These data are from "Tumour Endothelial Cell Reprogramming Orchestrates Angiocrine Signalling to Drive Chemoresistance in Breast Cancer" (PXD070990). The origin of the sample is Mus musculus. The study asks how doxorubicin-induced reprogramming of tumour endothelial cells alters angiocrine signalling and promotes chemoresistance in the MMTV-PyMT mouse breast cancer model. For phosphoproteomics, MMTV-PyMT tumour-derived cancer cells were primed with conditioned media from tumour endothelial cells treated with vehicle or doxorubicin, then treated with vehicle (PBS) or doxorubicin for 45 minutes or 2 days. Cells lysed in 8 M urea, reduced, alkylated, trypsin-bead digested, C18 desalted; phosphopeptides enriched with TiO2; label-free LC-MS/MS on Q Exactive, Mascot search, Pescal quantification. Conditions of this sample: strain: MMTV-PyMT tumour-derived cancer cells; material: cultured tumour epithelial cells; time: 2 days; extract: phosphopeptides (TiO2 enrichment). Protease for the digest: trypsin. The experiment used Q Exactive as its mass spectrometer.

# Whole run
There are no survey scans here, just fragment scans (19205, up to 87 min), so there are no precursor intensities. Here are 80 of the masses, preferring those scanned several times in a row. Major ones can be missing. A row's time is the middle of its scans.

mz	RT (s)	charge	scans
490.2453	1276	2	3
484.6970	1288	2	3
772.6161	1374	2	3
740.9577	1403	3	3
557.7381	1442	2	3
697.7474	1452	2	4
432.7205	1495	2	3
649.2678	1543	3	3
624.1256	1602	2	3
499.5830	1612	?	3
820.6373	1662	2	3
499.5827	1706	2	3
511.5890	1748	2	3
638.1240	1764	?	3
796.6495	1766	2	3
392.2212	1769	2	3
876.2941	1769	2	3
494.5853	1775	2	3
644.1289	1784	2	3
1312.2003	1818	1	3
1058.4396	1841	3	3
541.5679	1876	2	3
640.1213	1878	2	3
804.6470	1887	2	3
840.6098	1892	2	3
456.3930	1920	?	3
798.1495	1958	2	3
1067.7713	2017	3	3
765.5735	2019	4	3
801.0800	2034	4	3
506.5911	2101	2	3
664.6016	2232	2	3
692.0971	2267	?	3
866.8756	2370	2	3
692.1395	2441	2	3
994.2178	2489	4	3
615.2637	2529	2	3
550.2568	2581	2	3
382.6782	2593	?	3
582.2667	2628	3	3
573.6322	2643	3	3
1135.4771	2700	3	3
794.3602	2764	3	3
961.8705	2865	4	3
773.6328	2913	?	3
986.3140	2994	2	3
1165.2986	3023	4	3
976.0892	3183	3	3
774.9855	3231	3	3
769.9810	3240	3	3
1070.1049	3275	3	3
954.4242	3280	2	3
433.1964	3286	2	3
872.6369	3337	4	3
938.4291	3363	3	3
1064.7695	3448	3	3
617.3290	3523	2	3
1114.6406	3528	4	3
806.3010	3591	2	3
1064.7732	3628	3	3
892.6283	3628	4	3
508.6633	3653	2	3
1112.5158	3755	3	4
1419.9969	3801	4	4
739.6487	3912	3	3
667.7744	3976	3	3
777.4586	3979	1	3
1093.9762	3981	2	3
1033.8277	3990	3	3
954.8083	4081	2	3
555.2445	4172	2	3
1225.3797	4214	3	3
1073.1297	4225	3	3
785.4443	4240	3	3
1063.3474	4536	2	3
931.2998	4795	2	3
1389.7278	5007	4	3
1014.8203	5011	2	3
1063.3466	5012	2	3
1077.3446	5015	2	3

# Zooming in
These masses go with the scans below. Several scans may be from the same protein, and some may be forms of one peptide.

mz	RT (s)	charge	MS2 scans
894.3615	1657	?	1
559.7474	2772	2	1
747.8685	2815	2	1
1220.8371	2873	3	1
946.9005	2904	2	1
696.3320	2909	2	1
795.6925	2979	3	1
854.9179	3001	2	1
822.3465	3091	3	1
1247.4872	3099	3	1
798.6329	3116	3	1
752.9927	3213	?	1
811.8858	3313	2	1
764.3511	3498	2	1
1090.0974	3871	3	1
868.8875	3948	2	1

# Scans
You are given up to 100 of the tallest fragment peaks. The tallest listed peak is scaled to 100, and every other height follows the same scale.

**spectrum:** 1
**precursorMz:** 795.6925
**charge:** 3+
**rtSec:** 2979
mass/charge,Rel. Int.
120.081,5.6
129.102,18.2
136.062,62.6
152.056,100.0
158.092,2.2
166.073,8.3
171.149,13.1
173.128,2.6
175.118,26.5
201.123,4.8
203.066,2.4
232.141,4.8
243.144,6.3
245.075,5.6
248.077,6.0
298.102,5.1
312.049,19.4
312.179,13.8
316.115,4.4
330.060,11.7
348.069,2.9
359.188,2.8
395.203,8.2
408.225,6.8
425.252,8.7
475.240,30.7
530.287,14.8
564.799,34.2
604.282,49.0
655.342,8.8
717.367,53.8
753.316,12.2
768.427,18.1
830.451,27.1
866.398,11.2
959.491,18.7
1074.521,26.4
Matches:
1. KNS(ph)ITEISDNEDELLEYHR	very likely
2. KNSIT(ph)EISDNEDELLEYHR	long shot
Fragment matches, assuming the first:
- y1-17, 158.092
- internal-IS-28, 173.128
- y1, 175.118
- internal-IS, 201.123
- internal-SD, 203.066
- b2, 243.144
- internal-ED, 245.075
- y2, 312.179
- y5(2+), 359.188
- b4-98, 425.252
- y3, 475.240
- y4, 604.282
- b6-98, 655.342
- y5, 717.367
- b6, 753.316
- b7-98, 768.427
- y6, 830.451
- b7, 866.398
- y7, 959.491
- y8, 1074.521

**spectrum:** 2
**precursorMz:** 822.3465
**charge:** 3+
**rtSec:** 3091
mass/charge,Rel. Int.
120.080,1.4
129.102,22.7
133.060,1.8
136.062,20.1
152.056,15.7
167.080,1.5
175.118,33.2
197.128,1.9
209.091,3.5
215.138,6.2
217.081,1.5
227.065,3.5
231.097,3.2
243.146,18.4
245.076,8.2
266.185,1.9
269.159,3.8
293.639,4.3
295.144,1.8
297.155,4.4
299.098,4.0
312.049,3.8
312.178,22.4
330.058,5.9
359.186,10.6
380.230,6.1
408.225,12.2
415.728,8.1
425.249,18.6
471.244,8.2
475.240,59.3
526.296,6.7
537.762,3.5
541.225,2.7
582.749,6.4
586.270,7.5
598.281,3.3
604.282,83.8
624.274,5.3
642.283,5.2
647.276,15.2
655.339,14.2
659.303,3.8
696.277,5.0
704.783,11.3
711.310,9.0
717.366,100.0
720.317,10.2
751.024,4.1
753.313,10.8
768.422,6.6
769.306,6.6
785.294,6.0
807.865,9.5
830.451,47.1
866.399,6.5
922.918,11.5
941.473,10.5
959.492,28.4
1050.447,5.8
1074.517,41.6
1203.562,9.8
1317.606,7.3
Relative to scan 1, this peptide measures about 79.96 Da heavier. Recurring here: that scan's y2, y3, y4, y5, y5(2+), y6, y7 and y8.
Matches:
1. KNS(ph)ITEIS(ph)DNEDELLEYHR	near certain
Fragment matches:
- y1, 175.118
- internal-IT-18, 197.128
- internal-IT, 215.138
- internal-ED-28, 217.081
- internal-ED-18, 227.065
- internal-TE, 231.097
- b2, 243.146
- internal-ED, 245.076
- y4-18(2+), 293.639
- y2, 312.178
- y5(2+), 359.186
- y6(2+), 415.728
- b4-98, 425.249
- y7-18(2+), 471.244
- y3, 475.240
- b5-98, 526.296
- y8(2+), 537.762
- b10-98(2+), 582.749
- y4-18, 586.270
- y4, 604.282
- b5, 624.274
- b11-98(2+), 647.276
- b6-98, 655.339
- y10(2+), 659.303
- b12-98(2+), 704.783
- y5, 717.366
- b6, 753.313
- b7-98, 768.422
- b13-98(2+), 769.306
- y13-98(2+), 807.865
- y6, 830.451
- b7, 866.399
- y15-98(2+), 922.918
- y7-18, 941.473
- y7, 959.492
- b9-98, 1050.447
- y8, 1074.517
- y9, 1203.562
- y10, 1317.606

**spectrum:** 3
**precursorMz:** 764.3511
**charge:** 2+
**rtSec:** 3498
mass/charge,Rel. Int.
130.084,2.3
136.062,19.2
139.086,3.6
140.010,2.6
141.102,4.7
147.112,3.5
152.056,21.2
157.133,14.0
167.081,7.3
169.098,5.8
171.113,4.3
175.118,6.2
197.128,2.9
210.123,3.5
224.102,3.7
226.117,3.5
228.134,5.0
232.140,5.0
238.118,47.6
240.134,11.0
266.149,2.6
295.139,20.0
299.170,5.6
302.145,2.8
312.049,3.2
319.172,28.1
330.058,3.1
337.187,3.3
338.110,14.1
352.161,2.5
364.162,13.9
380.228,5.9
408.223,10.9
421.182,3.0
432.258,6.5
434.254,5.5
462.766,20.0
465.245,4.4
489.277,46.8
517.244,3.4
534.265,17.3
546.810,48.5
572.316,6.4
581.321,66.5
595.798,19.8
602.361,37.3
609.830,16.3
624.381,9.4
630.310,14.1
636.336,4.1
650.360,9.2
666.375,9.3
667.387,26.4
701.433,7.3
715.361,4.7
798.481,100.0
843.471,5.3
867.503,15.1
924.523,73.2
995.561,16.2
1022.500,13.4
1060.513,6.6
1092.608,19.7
Matches:
1. LGS(ph)PAGS(ph)PVLGISGR	near certain
Fragment matches:
- internal-PA-28, 141.102
- internal-PA, 169.098
- b2, 171.113
- y1, 175.118
- internal-PV, 197.128
- internal-PAG, 226.117
- y2, 232.140
- b3-98, 240.134
- y3-17, 302.145
- y3, 319.172
- b4-98, 337.187
- b3, 338.110
- b5-98, 408.223
- y4, 432.258
- y9-98(2+), 434.254
- y10-98(2+), 462.766
- b6-98, 465.245
- y5, 489.277
- y12-98(2+), 546.810
- y12(2+), 595.798
- y6, 602.361
- y13-98(2+), 630.310
- y7, 701.433
- precursor-98(2+), 715.361
- y8, 798.481
- y9-98, 867.503
- y10-98, 924.523
- y11-98, 995.561
- y10, 1022.500
- y12-98, 1092.608

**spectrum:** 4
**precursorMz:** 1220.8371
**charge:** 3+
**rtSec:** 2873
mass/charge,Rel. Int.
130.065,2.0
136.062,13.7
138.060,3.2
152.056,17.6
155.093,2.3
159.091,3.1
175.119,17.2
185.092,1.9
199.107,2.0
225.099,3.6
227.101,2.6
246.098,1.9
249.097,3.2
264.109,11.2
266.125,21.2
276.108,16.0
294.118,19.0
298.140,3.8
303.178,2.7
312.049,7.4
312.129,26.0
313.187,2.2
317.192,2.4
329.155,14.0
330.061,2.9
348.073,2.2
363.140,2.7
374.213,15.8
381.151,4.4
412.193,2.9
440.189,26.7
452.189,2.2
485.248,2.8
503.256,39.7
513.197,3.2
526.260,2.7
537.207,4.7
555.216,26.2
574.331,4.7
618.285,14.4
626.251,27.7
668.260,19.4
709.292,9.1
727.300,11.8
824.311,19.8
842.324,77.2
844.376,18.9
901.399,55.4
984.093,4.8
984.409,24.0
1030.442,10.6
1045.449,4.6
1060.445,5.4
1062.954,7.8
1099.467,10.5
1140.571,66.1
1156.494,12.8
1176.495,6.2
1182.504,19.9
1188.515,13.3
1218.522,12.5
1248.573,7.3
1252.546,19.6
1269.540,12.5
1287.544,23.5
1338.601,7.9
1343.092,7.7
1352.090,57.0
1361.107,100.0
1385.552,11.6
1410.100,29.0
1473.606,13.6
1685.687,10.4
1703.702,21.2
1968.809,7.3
Matches:
1. SSHQDATDPEALWGVHQTEADS(ph)TSEGPEDEAQR	likely
2. SSHQDATDPEALWGVHQTEADSTS(ph)EGPEDEAQR	long shot
Fragment matches, assuming the first:
- imm. W, 159.091
- y1, 175.119
- internal-PE-28, 199.107
- internal-SH, 225.099
- internal-PE, 227.101
- internal-HQ, 266.125
- b3-18, 294.118
- internal-PEA, 298.140
- y2, 303.178
- b3, 312.129
- y3, 374.213
- internal-HQD, 381.151
- a4, 412.193
- b4, 440.189
- internal-HQDA, 452.189
- y4-18, 485.248
- y4, 503.256
- b5-18, 537.207
- b5, 555.216
- y5, 618.285
- b6, 626.251
- b7-18, 709.292
- b7, 727.300
- b8-18, 824.311
- b8, 842.324
- y7, 844.376
- y8, 901.399
- y9, 1030.442
- y20-98(2+), 1062.954
- y10-18, 1099.467
- y11, 1218.522
- b12, 1252.546
- y12-98, 1287.544
- y25-98(2+), 1361.107
- y25(2+), 1410.100
- y14-98, 1473.606
- y16-98, 1703.702
- y18-98, 1968.809

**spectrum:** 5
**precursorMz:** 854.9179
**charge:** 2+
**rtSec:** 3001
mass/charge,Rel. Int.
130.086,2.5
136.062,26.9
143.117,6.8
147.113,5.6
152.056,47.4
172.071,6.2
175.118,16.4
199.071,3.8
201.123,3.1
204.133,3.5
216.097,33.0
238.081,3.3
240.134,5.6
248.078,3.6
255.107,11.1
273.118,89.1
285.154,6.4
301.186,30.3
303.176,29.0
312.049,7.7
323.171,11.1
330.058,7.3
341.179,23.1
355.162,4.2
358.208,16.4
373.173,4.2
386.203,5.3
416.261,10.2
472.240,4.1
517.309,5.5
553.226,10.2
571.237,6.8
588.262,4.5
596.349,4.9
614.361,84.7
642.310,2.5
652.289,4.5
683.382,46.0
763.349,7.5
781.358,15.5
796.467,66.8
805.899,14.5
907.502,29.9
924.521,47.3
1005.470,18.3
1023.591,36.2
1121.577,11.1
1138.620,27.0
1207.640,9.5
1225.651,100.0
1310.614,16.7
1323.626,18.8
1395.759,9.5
Matches:
1. TNGISDVQIS(ph)PTLQR	near certain
Fragment matches:
- internal-NG, 172.071
- y1, 175.118
- b2-17, 199.071
- internal-IS, 201.123
- b2, 216.097
- b3-18, 255.107
- b3, 273.118
- internal-NGI, 285.154
- y2, 303.176
- a4, 358.208
- internal-GISD, 373.173
- b4, 386.203
- y3, 416.261
- y4, 517.309
- b6-17, 571.237
- b6, 588.262
- y5-18, 596.349
- y5, 614.361
- y6-98, 683.382
- y6-18, 763.349
- y6, 781.358
- y7-98, 796.467
- y8-98, 924.521
- y8-17, 1005.470
- y9-98, 1023.591
- y9, 1121.577
- y10-98, 1138.620
- y11-98, 1225.651
- y11, 1323.626
- y13-98, 1395.759

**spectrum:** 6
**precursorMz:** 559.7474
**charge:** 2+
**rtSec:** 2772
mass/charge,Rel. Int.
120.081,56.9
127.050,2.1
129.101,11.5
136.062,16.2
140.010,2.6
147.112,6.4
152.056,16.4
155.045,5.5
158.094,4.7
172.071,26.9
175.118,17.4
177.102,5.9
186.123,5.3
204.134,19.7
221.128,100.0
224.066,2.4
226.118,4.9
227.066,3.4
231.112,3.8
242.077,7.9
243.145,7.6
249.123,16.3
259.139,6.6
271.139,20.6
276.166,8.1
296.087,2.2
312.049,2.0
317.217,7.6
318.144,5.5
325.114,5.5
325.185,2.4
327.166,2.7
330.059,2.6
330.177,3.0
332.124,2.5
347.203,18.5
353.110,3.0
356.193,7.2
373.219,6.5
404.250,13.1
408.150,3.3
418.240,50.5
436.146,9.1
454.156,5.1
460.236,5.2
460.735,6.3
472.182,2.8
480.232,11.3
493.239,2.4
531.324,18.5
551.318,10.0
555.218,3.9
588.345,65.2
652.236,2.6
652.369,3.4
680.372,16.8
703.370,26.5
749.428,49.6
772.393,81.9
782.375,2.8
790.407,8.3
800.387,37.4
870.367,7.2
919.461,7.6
Matches:
1. TFS(ph)DGLAATR	near certain
Fragment matches:
- imm. F, 120.081
- y1-17, 158.094
- y1, 175.118
- a2, 221.128
- b2-18, 231.112
- b2, 249.123
- y2-17, 259.139
- y2, 276.166
- b3-98, 318.144
- y3-17, 330.177
- y3, 347.203
- y4, 418.240
- y9-98(2+), 460.236
- y5, 531.324
- y6, 588.345
- y7, 703.370
- y8-98, 772.393
- y8, 870.367
- y9-98, 919.461

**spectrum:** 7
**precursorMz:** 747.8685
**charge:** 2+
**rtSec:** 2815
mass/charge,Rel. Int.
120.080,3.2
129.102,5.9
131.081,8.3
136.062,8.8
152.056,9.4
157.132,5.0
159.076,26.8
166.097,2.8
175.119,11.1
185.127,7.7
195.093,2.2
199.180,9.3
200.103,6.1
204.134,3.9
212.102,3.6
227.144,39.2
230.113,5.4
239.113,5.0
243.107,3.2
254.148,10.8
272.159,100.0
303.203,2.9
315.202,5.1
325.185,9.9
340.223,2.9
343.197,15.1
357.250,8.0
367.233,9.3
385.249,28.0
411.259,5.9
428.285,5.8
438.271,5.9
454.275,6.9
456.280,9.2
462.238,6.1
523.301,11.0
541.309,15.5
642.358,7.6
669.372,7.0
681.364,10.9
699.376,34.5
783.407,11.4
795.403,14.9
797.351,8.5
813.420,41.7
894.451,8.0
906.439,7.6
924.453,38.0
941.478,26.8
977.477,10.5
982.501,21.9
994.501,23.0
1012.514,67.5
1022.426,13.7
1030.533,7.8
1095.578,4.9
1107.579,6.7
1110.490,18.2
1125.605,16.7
Matches:
1. SALLAQNGTSS(ph)LPR	very likely
Fragment matches:
- a2, 131.081
- internal-AL-28, 157.132
- b2, 159.076
- y1, 175.119
- internal-AL, 185.127
- internal-AQ, 200.103
- internal-QN, 243.107
- b3-18, 254.148
- b3, 272.159
- a4, 357.250
- b4-18, 367.233
- b4, 385.249
- a5, 428.285
- b5-18, 438.271
- y4-98, 454.275
- b5, 456.280
- y5-98, 541.309
- y6-98, 642.358
- b7-17, 681.364
- y7-98, 699.376
- y7, 797.351
- y8-98, 813.420
- y9-98, 941.478
- b11-98, 1012.514
- y9-17, 1022.426
- b11, 1110.490

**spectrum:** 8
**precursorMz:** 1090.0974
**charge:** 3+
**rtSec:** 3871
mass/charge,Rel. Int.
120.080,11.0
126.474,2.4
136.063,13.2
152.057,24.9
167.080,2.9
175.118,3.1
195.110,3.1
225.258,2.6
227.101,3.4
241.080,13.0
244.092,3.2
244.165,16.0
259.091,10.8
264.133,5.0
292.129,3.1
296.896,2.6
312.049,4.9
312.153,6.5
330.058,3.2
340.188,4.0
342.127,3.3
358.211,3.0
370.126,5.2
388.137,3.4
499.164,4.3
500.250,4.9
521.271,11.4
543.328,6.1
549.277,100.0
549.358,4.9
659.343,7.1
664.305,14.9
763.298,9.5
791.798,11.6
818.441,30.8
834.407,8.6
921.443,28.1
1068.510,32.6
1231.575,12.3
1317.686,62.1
Matches:
1. S(ph)AVHYDEDSGSEEET(ph)LQYFSAVDPNYR	long shot
2. S(ph)AVHYDEDSGS(ph)EEETLQYFSAVDPNYR	long shot
3. S(ph)AVHYDEDS(ph)GSEEETLQYFSAVDPNYR	long shot
4. SAVHY(ph)DEDSGSEEET(ph)LQYFSAVDPNYR	long shot
Fragment matches, assuming the first:
- imm. F, 120.080
- y1, 175.118
- internal-EE-18, 241.080
- internal-EE, 259.091
- internal-QY-28, 264.133
- internal-QY, 292.129
- internal-VDP, 312.153
- internal-EEE-18, 370.126
- internal-EEE, 388.137
- b8(2+), 499.164
- y4, 549.277
- y5, 664.305
- y7, 834.407
- y8, 921.443
- y9, 1068.510
- y10, 1231.575

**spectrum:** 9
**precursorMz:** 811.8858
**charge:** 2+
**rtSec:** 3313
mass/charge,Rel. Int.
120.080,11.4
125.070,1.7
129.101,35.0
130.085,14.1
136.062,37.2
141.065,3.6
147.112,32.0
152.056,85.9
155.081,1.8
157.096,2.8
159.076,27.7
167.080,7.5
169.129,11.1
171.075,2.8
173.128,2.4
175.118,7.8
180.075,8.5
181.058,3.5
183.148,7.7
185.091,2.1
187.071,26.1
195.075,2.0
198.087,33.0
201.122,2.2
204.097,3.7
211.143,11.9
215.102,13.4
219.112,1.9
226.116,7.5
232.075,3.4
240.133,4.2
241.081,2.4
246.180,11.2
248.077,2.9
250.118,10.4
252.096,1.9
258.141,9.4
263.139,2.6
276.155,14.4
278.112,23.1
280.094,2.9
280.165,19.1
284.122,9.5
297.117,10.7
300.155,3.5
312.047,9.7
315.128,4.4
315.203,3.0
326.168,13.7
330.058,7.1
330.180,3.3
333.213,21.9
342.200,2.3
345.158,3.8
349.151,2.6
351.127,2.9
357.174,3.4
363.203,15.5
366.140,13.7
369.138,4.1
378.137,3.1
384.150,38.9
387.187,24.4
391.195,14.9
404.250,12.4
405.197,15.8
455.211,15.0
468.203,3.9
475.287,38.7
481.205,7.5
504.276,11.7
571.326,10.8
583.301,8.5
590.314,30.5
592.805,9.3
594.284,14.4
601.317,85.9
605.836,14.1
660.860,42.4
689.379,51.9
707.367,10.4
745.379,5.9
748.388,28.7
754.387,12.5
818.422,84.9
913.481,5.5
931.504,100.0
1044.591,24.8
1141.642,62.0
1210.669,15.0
Matches:
1. DAQS(ph)PLLEVDAASVK	near certain
Fragment matches:
- y1-18, 129.101
- y1-17, 130.085
- y1, 147.112
- a2, 159.076
- internal-PL-28, 183.148
- b2, 187.071
- internal-PL, 211.143
- internal-VD, 215.102
- y2, 246.180
- b3-18, 297.117
- b3, 315.128
- y3-18, 315.203
- y3, 333.213
- internal-LEV, 342.200
- internal-VDAA, 357.174
- b4-98, 384.150
- y4, 404.250
- y5, 475.287
- b5-98, 481.205
- y11(2+), 571.326
- y6, 590.314
- b6-98, 594.284
- y12-98(2+), 605.836
- y7, 689.379
- b7-98, 707.367
- y8, 818.422
- y9, 931.504
- y10, 1044.591
- y11, 1141.642
- y12-98, 1210.669

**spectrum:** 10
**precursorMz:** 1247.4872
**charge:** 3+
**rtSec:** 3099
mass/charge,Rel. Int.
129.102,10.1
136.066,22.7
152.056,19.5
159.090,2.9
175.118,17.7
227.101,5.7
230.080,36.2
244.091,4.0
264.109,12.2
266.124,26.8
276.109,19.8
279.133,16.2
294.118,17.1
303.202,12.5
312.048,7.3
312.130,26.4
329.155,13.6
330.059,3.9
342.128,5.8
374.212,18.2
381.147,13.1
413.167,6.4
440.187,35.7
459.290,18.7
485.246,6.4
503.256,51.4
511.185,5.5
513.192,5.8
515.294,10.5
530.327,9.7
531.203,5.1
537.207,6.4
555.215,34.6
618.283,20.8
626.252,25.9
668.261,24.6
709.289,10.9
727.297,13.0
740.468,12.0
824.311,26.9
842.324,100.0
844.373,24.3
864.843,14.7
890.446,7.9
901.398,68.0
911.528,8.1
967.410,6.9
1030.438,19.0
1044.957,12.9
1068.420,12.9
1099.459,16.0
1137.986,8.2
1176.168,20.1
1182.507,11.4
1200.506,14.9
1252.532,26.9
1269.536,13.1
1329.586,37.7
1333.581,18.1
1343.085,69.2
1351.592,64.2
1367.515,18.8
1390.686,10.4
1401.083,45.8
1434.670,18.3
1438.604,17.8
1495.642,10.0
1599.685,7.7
Matches:
1. SSHQDATDPEALWGVHQTEADS(ph)TS(ph)EGPEDEAQR	very likely
Fragment matches:
- imm. W, 159.090
- y1, 175.118
- internal-PE, 227.101
- internal-QD, 244.091
- internal-HQ, 266.124
- b3-18, 294.118
- b3, 312.130
- internal-DPE, 342.128
- y3, 374.212
- internal-HQD, 381.147
- internal-DPEA, 413.167
- b4, 440.187
- y4-18, 485.246
- y4, 503.256
- b5-18, 537.207
- b5, 555.215
- y5, 618.283
- b6, 626.252
- b7-18, 709.289
- b7, 727.297
- b8-18, 824.311
- b8, 842.324
- y7, 844.373
- y8, 901.398
- y9, 1030.438
- b10, 1068.420
- y10-98, 1099.459
- y11-98, 1200.506
- b12, 1252.532
- y12-98, 1367.515
- y25-98(2+), 1401.083
- b14, 1495.642

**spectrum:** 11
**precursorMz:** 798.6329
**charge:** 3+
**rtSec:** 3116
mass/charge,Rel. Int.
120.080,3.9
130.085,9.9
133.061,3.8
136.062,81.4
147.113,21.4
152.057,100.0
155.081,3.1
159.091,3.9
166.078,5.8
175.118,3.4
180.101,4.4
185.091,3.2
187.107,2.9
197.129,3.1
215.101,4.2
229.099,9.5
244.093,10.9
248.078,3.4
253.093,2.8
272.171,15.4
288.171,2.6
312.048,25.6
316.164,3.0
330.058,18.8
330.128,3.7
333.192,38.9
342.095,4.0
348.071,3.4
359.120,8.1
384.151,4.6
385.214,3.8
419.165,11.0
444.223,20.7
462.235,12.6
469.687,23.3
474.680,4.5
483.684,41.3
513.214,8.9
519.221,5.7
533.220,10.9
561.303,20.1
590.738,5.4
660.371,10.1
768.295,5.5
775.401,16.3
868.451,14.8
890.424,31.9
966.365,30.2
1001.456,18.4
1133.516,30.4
Matches:
1. LM(ox)HDAS(ph)DS(ph)EVDQDDVVEWK	near certain
Fragment matches:
- y1-17, 130.085
- y1, 147.113
- imm. W, 159.091
- b2-64, 197.129
- y2-17, 316.164
- internal-DDV, 330.128
- y2, 333.192
- internal-DQD, 359.120
- y3-18, 444.223
- y3, 462.235
- b4, 513.214
- y4, 561.303
- y5, 660.371
- b7-98, 768.295
- y6, 775.401
- y7, 890.424
- y8-17, 1001.456
- y9, 1133.516

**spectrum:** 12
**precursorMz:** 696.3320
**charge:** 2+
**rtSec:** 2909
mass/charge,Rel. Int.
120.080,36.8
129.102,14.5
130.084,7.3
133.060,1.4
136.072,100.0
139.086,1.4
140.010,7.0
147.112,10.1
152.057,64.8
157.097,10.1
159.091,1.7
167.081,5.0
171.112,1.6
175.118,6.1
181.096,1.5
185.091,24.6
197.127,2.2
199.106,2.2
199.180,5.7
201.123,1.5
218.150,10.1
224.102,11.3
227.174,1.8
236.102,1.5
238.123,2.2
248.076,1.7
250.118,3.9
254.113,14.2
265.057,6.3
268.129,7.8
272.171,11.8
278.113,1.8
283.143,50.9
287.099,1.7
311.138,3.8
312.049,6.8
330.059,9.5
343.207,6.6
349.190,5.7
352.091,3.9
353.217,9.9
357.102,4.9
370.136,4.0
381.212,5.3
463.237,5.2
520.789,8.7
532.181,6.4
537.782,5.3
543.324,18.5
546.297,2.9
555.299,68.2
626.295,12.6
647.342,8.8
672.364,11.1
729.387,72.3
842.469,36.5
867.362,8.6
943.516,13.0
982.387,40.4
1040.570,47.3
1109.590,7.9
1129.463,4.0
Matches:
1. SPS(ph)PTLGESLAPR	very likely
Fragment matches:
- a2, 157.097
- b2-18, 167.081
- internal-LG, 171.112
- y1, 175.118
- internal-PT-18, 181.096
- b2, 185.091
- internal-PT, 199.106
- internal-SL, 201.123
- b3-98, 254.113
- internal-PS(ph), 265.057
- y2, 272.171
- y3, 343.207
- b3, 352.091
- y10(2+), 520.789
- b5-18, 532.181
- y5, 543.324
- y11-98(2+), 555.299
- precursor-98(2+), 647.342
- y6, 672.364
- y7, 729.387
- y8, 842.469
- y9, 943.516
- y10, 1040.570
- y11-98, 1109.590

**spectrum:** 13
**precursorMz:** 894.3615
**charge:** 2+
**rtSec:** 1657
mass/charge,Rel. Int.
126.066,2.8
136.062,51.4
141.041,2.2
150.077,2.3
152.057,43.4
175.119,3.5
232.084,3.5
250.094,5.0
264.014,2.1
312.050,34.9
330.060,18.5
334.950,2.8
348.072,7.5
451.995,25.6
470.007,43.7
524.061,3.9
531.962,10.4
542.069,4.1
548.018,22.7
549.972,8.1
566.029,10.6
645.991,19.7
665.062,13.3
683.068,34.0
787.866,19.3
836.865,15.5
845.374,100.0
Matches: no reliable match

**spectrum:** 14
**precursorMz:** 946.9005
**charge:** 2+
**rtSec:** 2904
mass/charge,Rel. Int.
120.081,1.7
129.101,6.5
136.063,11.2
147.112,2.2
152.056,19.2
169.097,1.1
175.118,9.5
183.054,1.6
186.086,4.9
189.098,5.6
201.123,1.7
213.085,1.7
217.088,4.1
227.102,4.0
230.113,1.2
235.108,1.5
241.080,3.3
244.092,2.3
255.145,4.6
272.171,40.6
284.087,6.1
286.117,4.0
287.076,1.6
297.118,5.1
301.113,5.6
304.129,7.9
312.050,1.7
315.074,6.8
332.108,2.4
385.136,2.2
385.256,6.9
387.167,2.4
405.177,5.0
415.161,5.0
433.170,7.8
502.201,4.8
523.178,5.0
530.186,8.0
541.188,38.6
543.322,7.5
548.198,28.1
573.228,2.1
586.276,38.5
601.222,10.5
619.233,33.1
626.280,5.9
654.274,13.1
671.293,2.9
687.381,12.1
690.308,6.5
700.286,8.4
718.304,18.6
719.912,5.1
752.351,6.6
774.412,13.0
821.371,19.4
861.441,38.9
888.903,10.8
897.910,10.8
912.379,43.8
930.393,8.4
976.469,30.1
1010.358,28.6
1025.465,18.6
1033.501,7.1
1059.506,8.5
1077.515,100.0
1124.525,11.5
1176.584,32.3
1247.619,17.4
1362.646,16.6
Matches:
1. S(ph)FSEDAVTDSSGSGTLPR	toss-up
2. SFS(ph)EDAVTDSSGSGTLPR	toss-up
Fragment matches, assuming the first:
- imm. F, 120.081
- y1, 175.118
- internal-VT, 201.123
- internal-FS, 235.108
- y2-17, 255.145
- y2, 272.171
- a2, 287.076
- b3-98, 304.129
- b2, 315.074
- internal-SED, 332.108
- y3, 385.256
- b4-98, 433.170
- y5, 543.322
- b5-98, 548.198
- b6-98, 619.233
- y7, 687.381
- b7-98, 718.304
- y8, 774.412
- y9, 861.441
- precursor-98(2+), 897.910
- y10, 976.469
- y11-18, 1059.506
- y11, 1077.515
- y12, 1176.584
- y13, 1247.619
- y14, 1362.646

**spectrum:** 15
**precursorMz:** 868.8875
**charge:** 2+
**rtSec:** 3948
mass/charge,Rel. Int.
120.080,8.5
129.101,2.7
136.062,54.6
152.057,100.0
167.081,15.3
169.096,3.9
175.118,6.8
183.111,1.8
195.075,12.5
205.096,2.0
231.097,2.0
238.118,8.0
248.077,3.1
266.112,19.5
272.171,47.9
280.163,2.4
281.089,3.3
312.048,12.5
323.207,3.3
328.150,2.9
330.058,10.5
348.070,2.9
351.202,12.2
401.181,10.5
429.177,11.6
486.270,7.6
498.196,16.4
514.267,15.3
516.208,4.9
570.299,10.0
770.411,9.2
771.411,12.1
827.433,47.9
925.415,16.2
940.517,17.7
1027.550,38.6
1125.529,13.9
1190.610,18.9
Matches:
1. LS(ph)PAYSLGSLTGAS(ph)PR	very likely
Fragment matches:
- internal-PA, 169.096
- y1, 175.118
- b2-98, 183.111
- y2, 272.171
- b3-98, 280.163
- b2, 281.089
- b4-98, 351.202
- b5-98, 514.267
- y6-98, 570.299
- y8-98, 770.411
- b8-98, 771.411
- y9-98, 827.433
- y9, 925.415
- y10-98, 940.517
- y11-98, 1027.550
- y11, 1125.529
- y12-98, 1190.610

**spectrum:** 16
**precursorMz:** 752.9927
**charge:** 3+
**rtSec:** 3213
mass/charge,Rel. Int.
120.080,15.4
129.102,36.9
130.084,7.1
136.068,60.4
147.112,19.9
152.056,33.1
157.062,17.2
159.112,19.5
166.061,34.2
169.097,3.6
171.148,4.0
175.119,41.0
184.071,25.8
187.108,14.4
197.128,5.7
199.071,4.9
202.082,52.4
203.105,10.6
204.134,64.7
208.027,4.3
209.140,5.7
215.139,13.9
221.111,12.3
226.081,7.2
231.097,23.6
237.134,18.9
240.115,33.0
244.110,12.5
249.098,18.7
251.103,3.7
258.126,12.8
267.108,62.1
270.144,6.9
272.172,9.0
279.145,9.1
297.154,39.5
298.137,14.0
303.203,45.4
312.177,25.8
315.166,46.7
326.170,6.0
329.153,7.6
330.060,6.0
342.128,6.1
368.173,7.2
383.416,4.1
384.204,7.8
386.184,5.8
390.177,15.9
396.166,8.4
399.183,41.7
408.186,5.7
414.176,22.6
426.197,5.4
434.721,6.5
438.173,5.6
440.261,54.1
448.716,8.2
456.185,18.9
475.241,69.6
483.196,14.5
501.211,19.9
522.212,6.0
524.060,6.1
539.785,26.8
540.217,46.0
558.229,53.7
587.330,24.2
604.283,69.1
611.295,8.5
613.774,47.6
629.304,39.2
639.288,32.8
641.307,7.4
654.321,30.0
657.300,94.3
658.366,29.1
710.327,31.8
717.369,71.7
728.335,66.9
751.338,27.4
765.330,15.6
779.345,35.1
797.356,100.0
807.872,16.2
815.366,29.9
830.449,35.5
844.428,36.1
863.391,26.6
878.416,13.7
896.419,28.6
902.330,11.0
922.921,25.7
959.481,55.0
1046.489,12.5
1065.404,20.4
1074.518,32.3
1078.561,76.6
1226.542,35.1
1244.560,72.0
Relative to scan 1, the neutral mass is about 128.10 Da lighter. The peaks in common include that scan's y1, y2, y3, y4, y5, y6 and y8.
Matches:
1. NSITEIS(ph)DNEDELLEYHR	near certain
Fragment matches:
- y1, 175.119
- b2-18, 184.071
- b2, 202.082
- b3-18, 297.154
- b3-17, 298.137
- y2, 312.177
- b3, 315.166
- b4-17, 399.183
- y3, 475.241
- y4, 604.283
- b6-17, 641.307
- y5, 717.369
- y12-98(2+), 751.338
- y13-98(2+), 807.872
- y6, 830.449
- y15-98(2+), 922.921
- y8, 1074.518

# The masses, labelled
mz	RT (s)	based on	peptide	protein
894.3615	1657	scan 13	no label	-
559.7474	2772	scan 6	TFS(ph)DGLAATR	Phldb1
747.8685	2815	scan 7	SALLAQNGTSS(ph)LPR	Phldb1
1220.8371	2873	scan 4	SSHQDATDPEALWGVHQTEADS(ph)TSEGPEDEAQR (site uncertain)	Inf2
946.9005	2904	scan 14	S(ph)FSEDAVTDSSGSGTLPR (site uncertain)	Inf2
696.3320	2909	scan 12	SPS(ph)PTLGESLAPR	Phldb1
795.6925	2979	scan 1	KNS(ph)ITEISDNEDELLEYHR (site uncertain)	Phldb1
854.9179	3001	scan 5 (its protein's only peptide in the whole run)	TNGISDVQIS(ph)PTLQR	Jak2 (rests on one peptide)
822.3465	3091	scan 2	KNS(ph)ITEIS(ph)DNEDELLEYHR	Phldb1
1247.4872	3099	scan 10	SSHQDATDPEALWGVHQTEADS(ph)TS(ph)EGPEDEAQR	Inf2
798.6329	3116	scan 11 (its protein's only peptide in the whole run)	LM(ox)HDAS(ph)DS(ph)EVDQDDVVEWK	Adnp (rests on one peptide)
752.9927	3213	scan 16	NSITEIS(ph)DNEDELLEYHR	Phldb1
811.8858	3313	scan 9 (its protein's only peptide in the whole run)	DAQS(ph)PLLEVDAASVK	Tasor (rests on one peptide)
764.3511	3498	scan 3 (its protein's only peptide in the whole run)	LGS(ph)PAGS(ph)PVLGISGR	Dgkq (rests on one peptide)
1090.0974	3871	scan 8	S(ph)AVHYDEDSGSEEET(ph)LQYFSAVDPNYR (only a guess)	Atg2b, if the peptide is right
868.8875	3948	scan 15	LS(ph)PAYSLGSLTGAS(ph)PR	Phldb1

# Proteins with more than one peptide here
- Scans 1, 2, 6, 7, 12, 15 and 16: 6 peptides of Pleckstrin homology-like domain family B member 1 (Phldb1, Q6PDH0). These scans cover residues 429-438, 520-532, 540-555, 578-596 and 1012-1025 of its 1371 residues.
- Scans 4, 10 and 14: 2 peptides of Inverted formin-2 (Inf2, Q0GNC1). These scans cover residues 1151-1183 and 1216-1233 of its 1273 residues.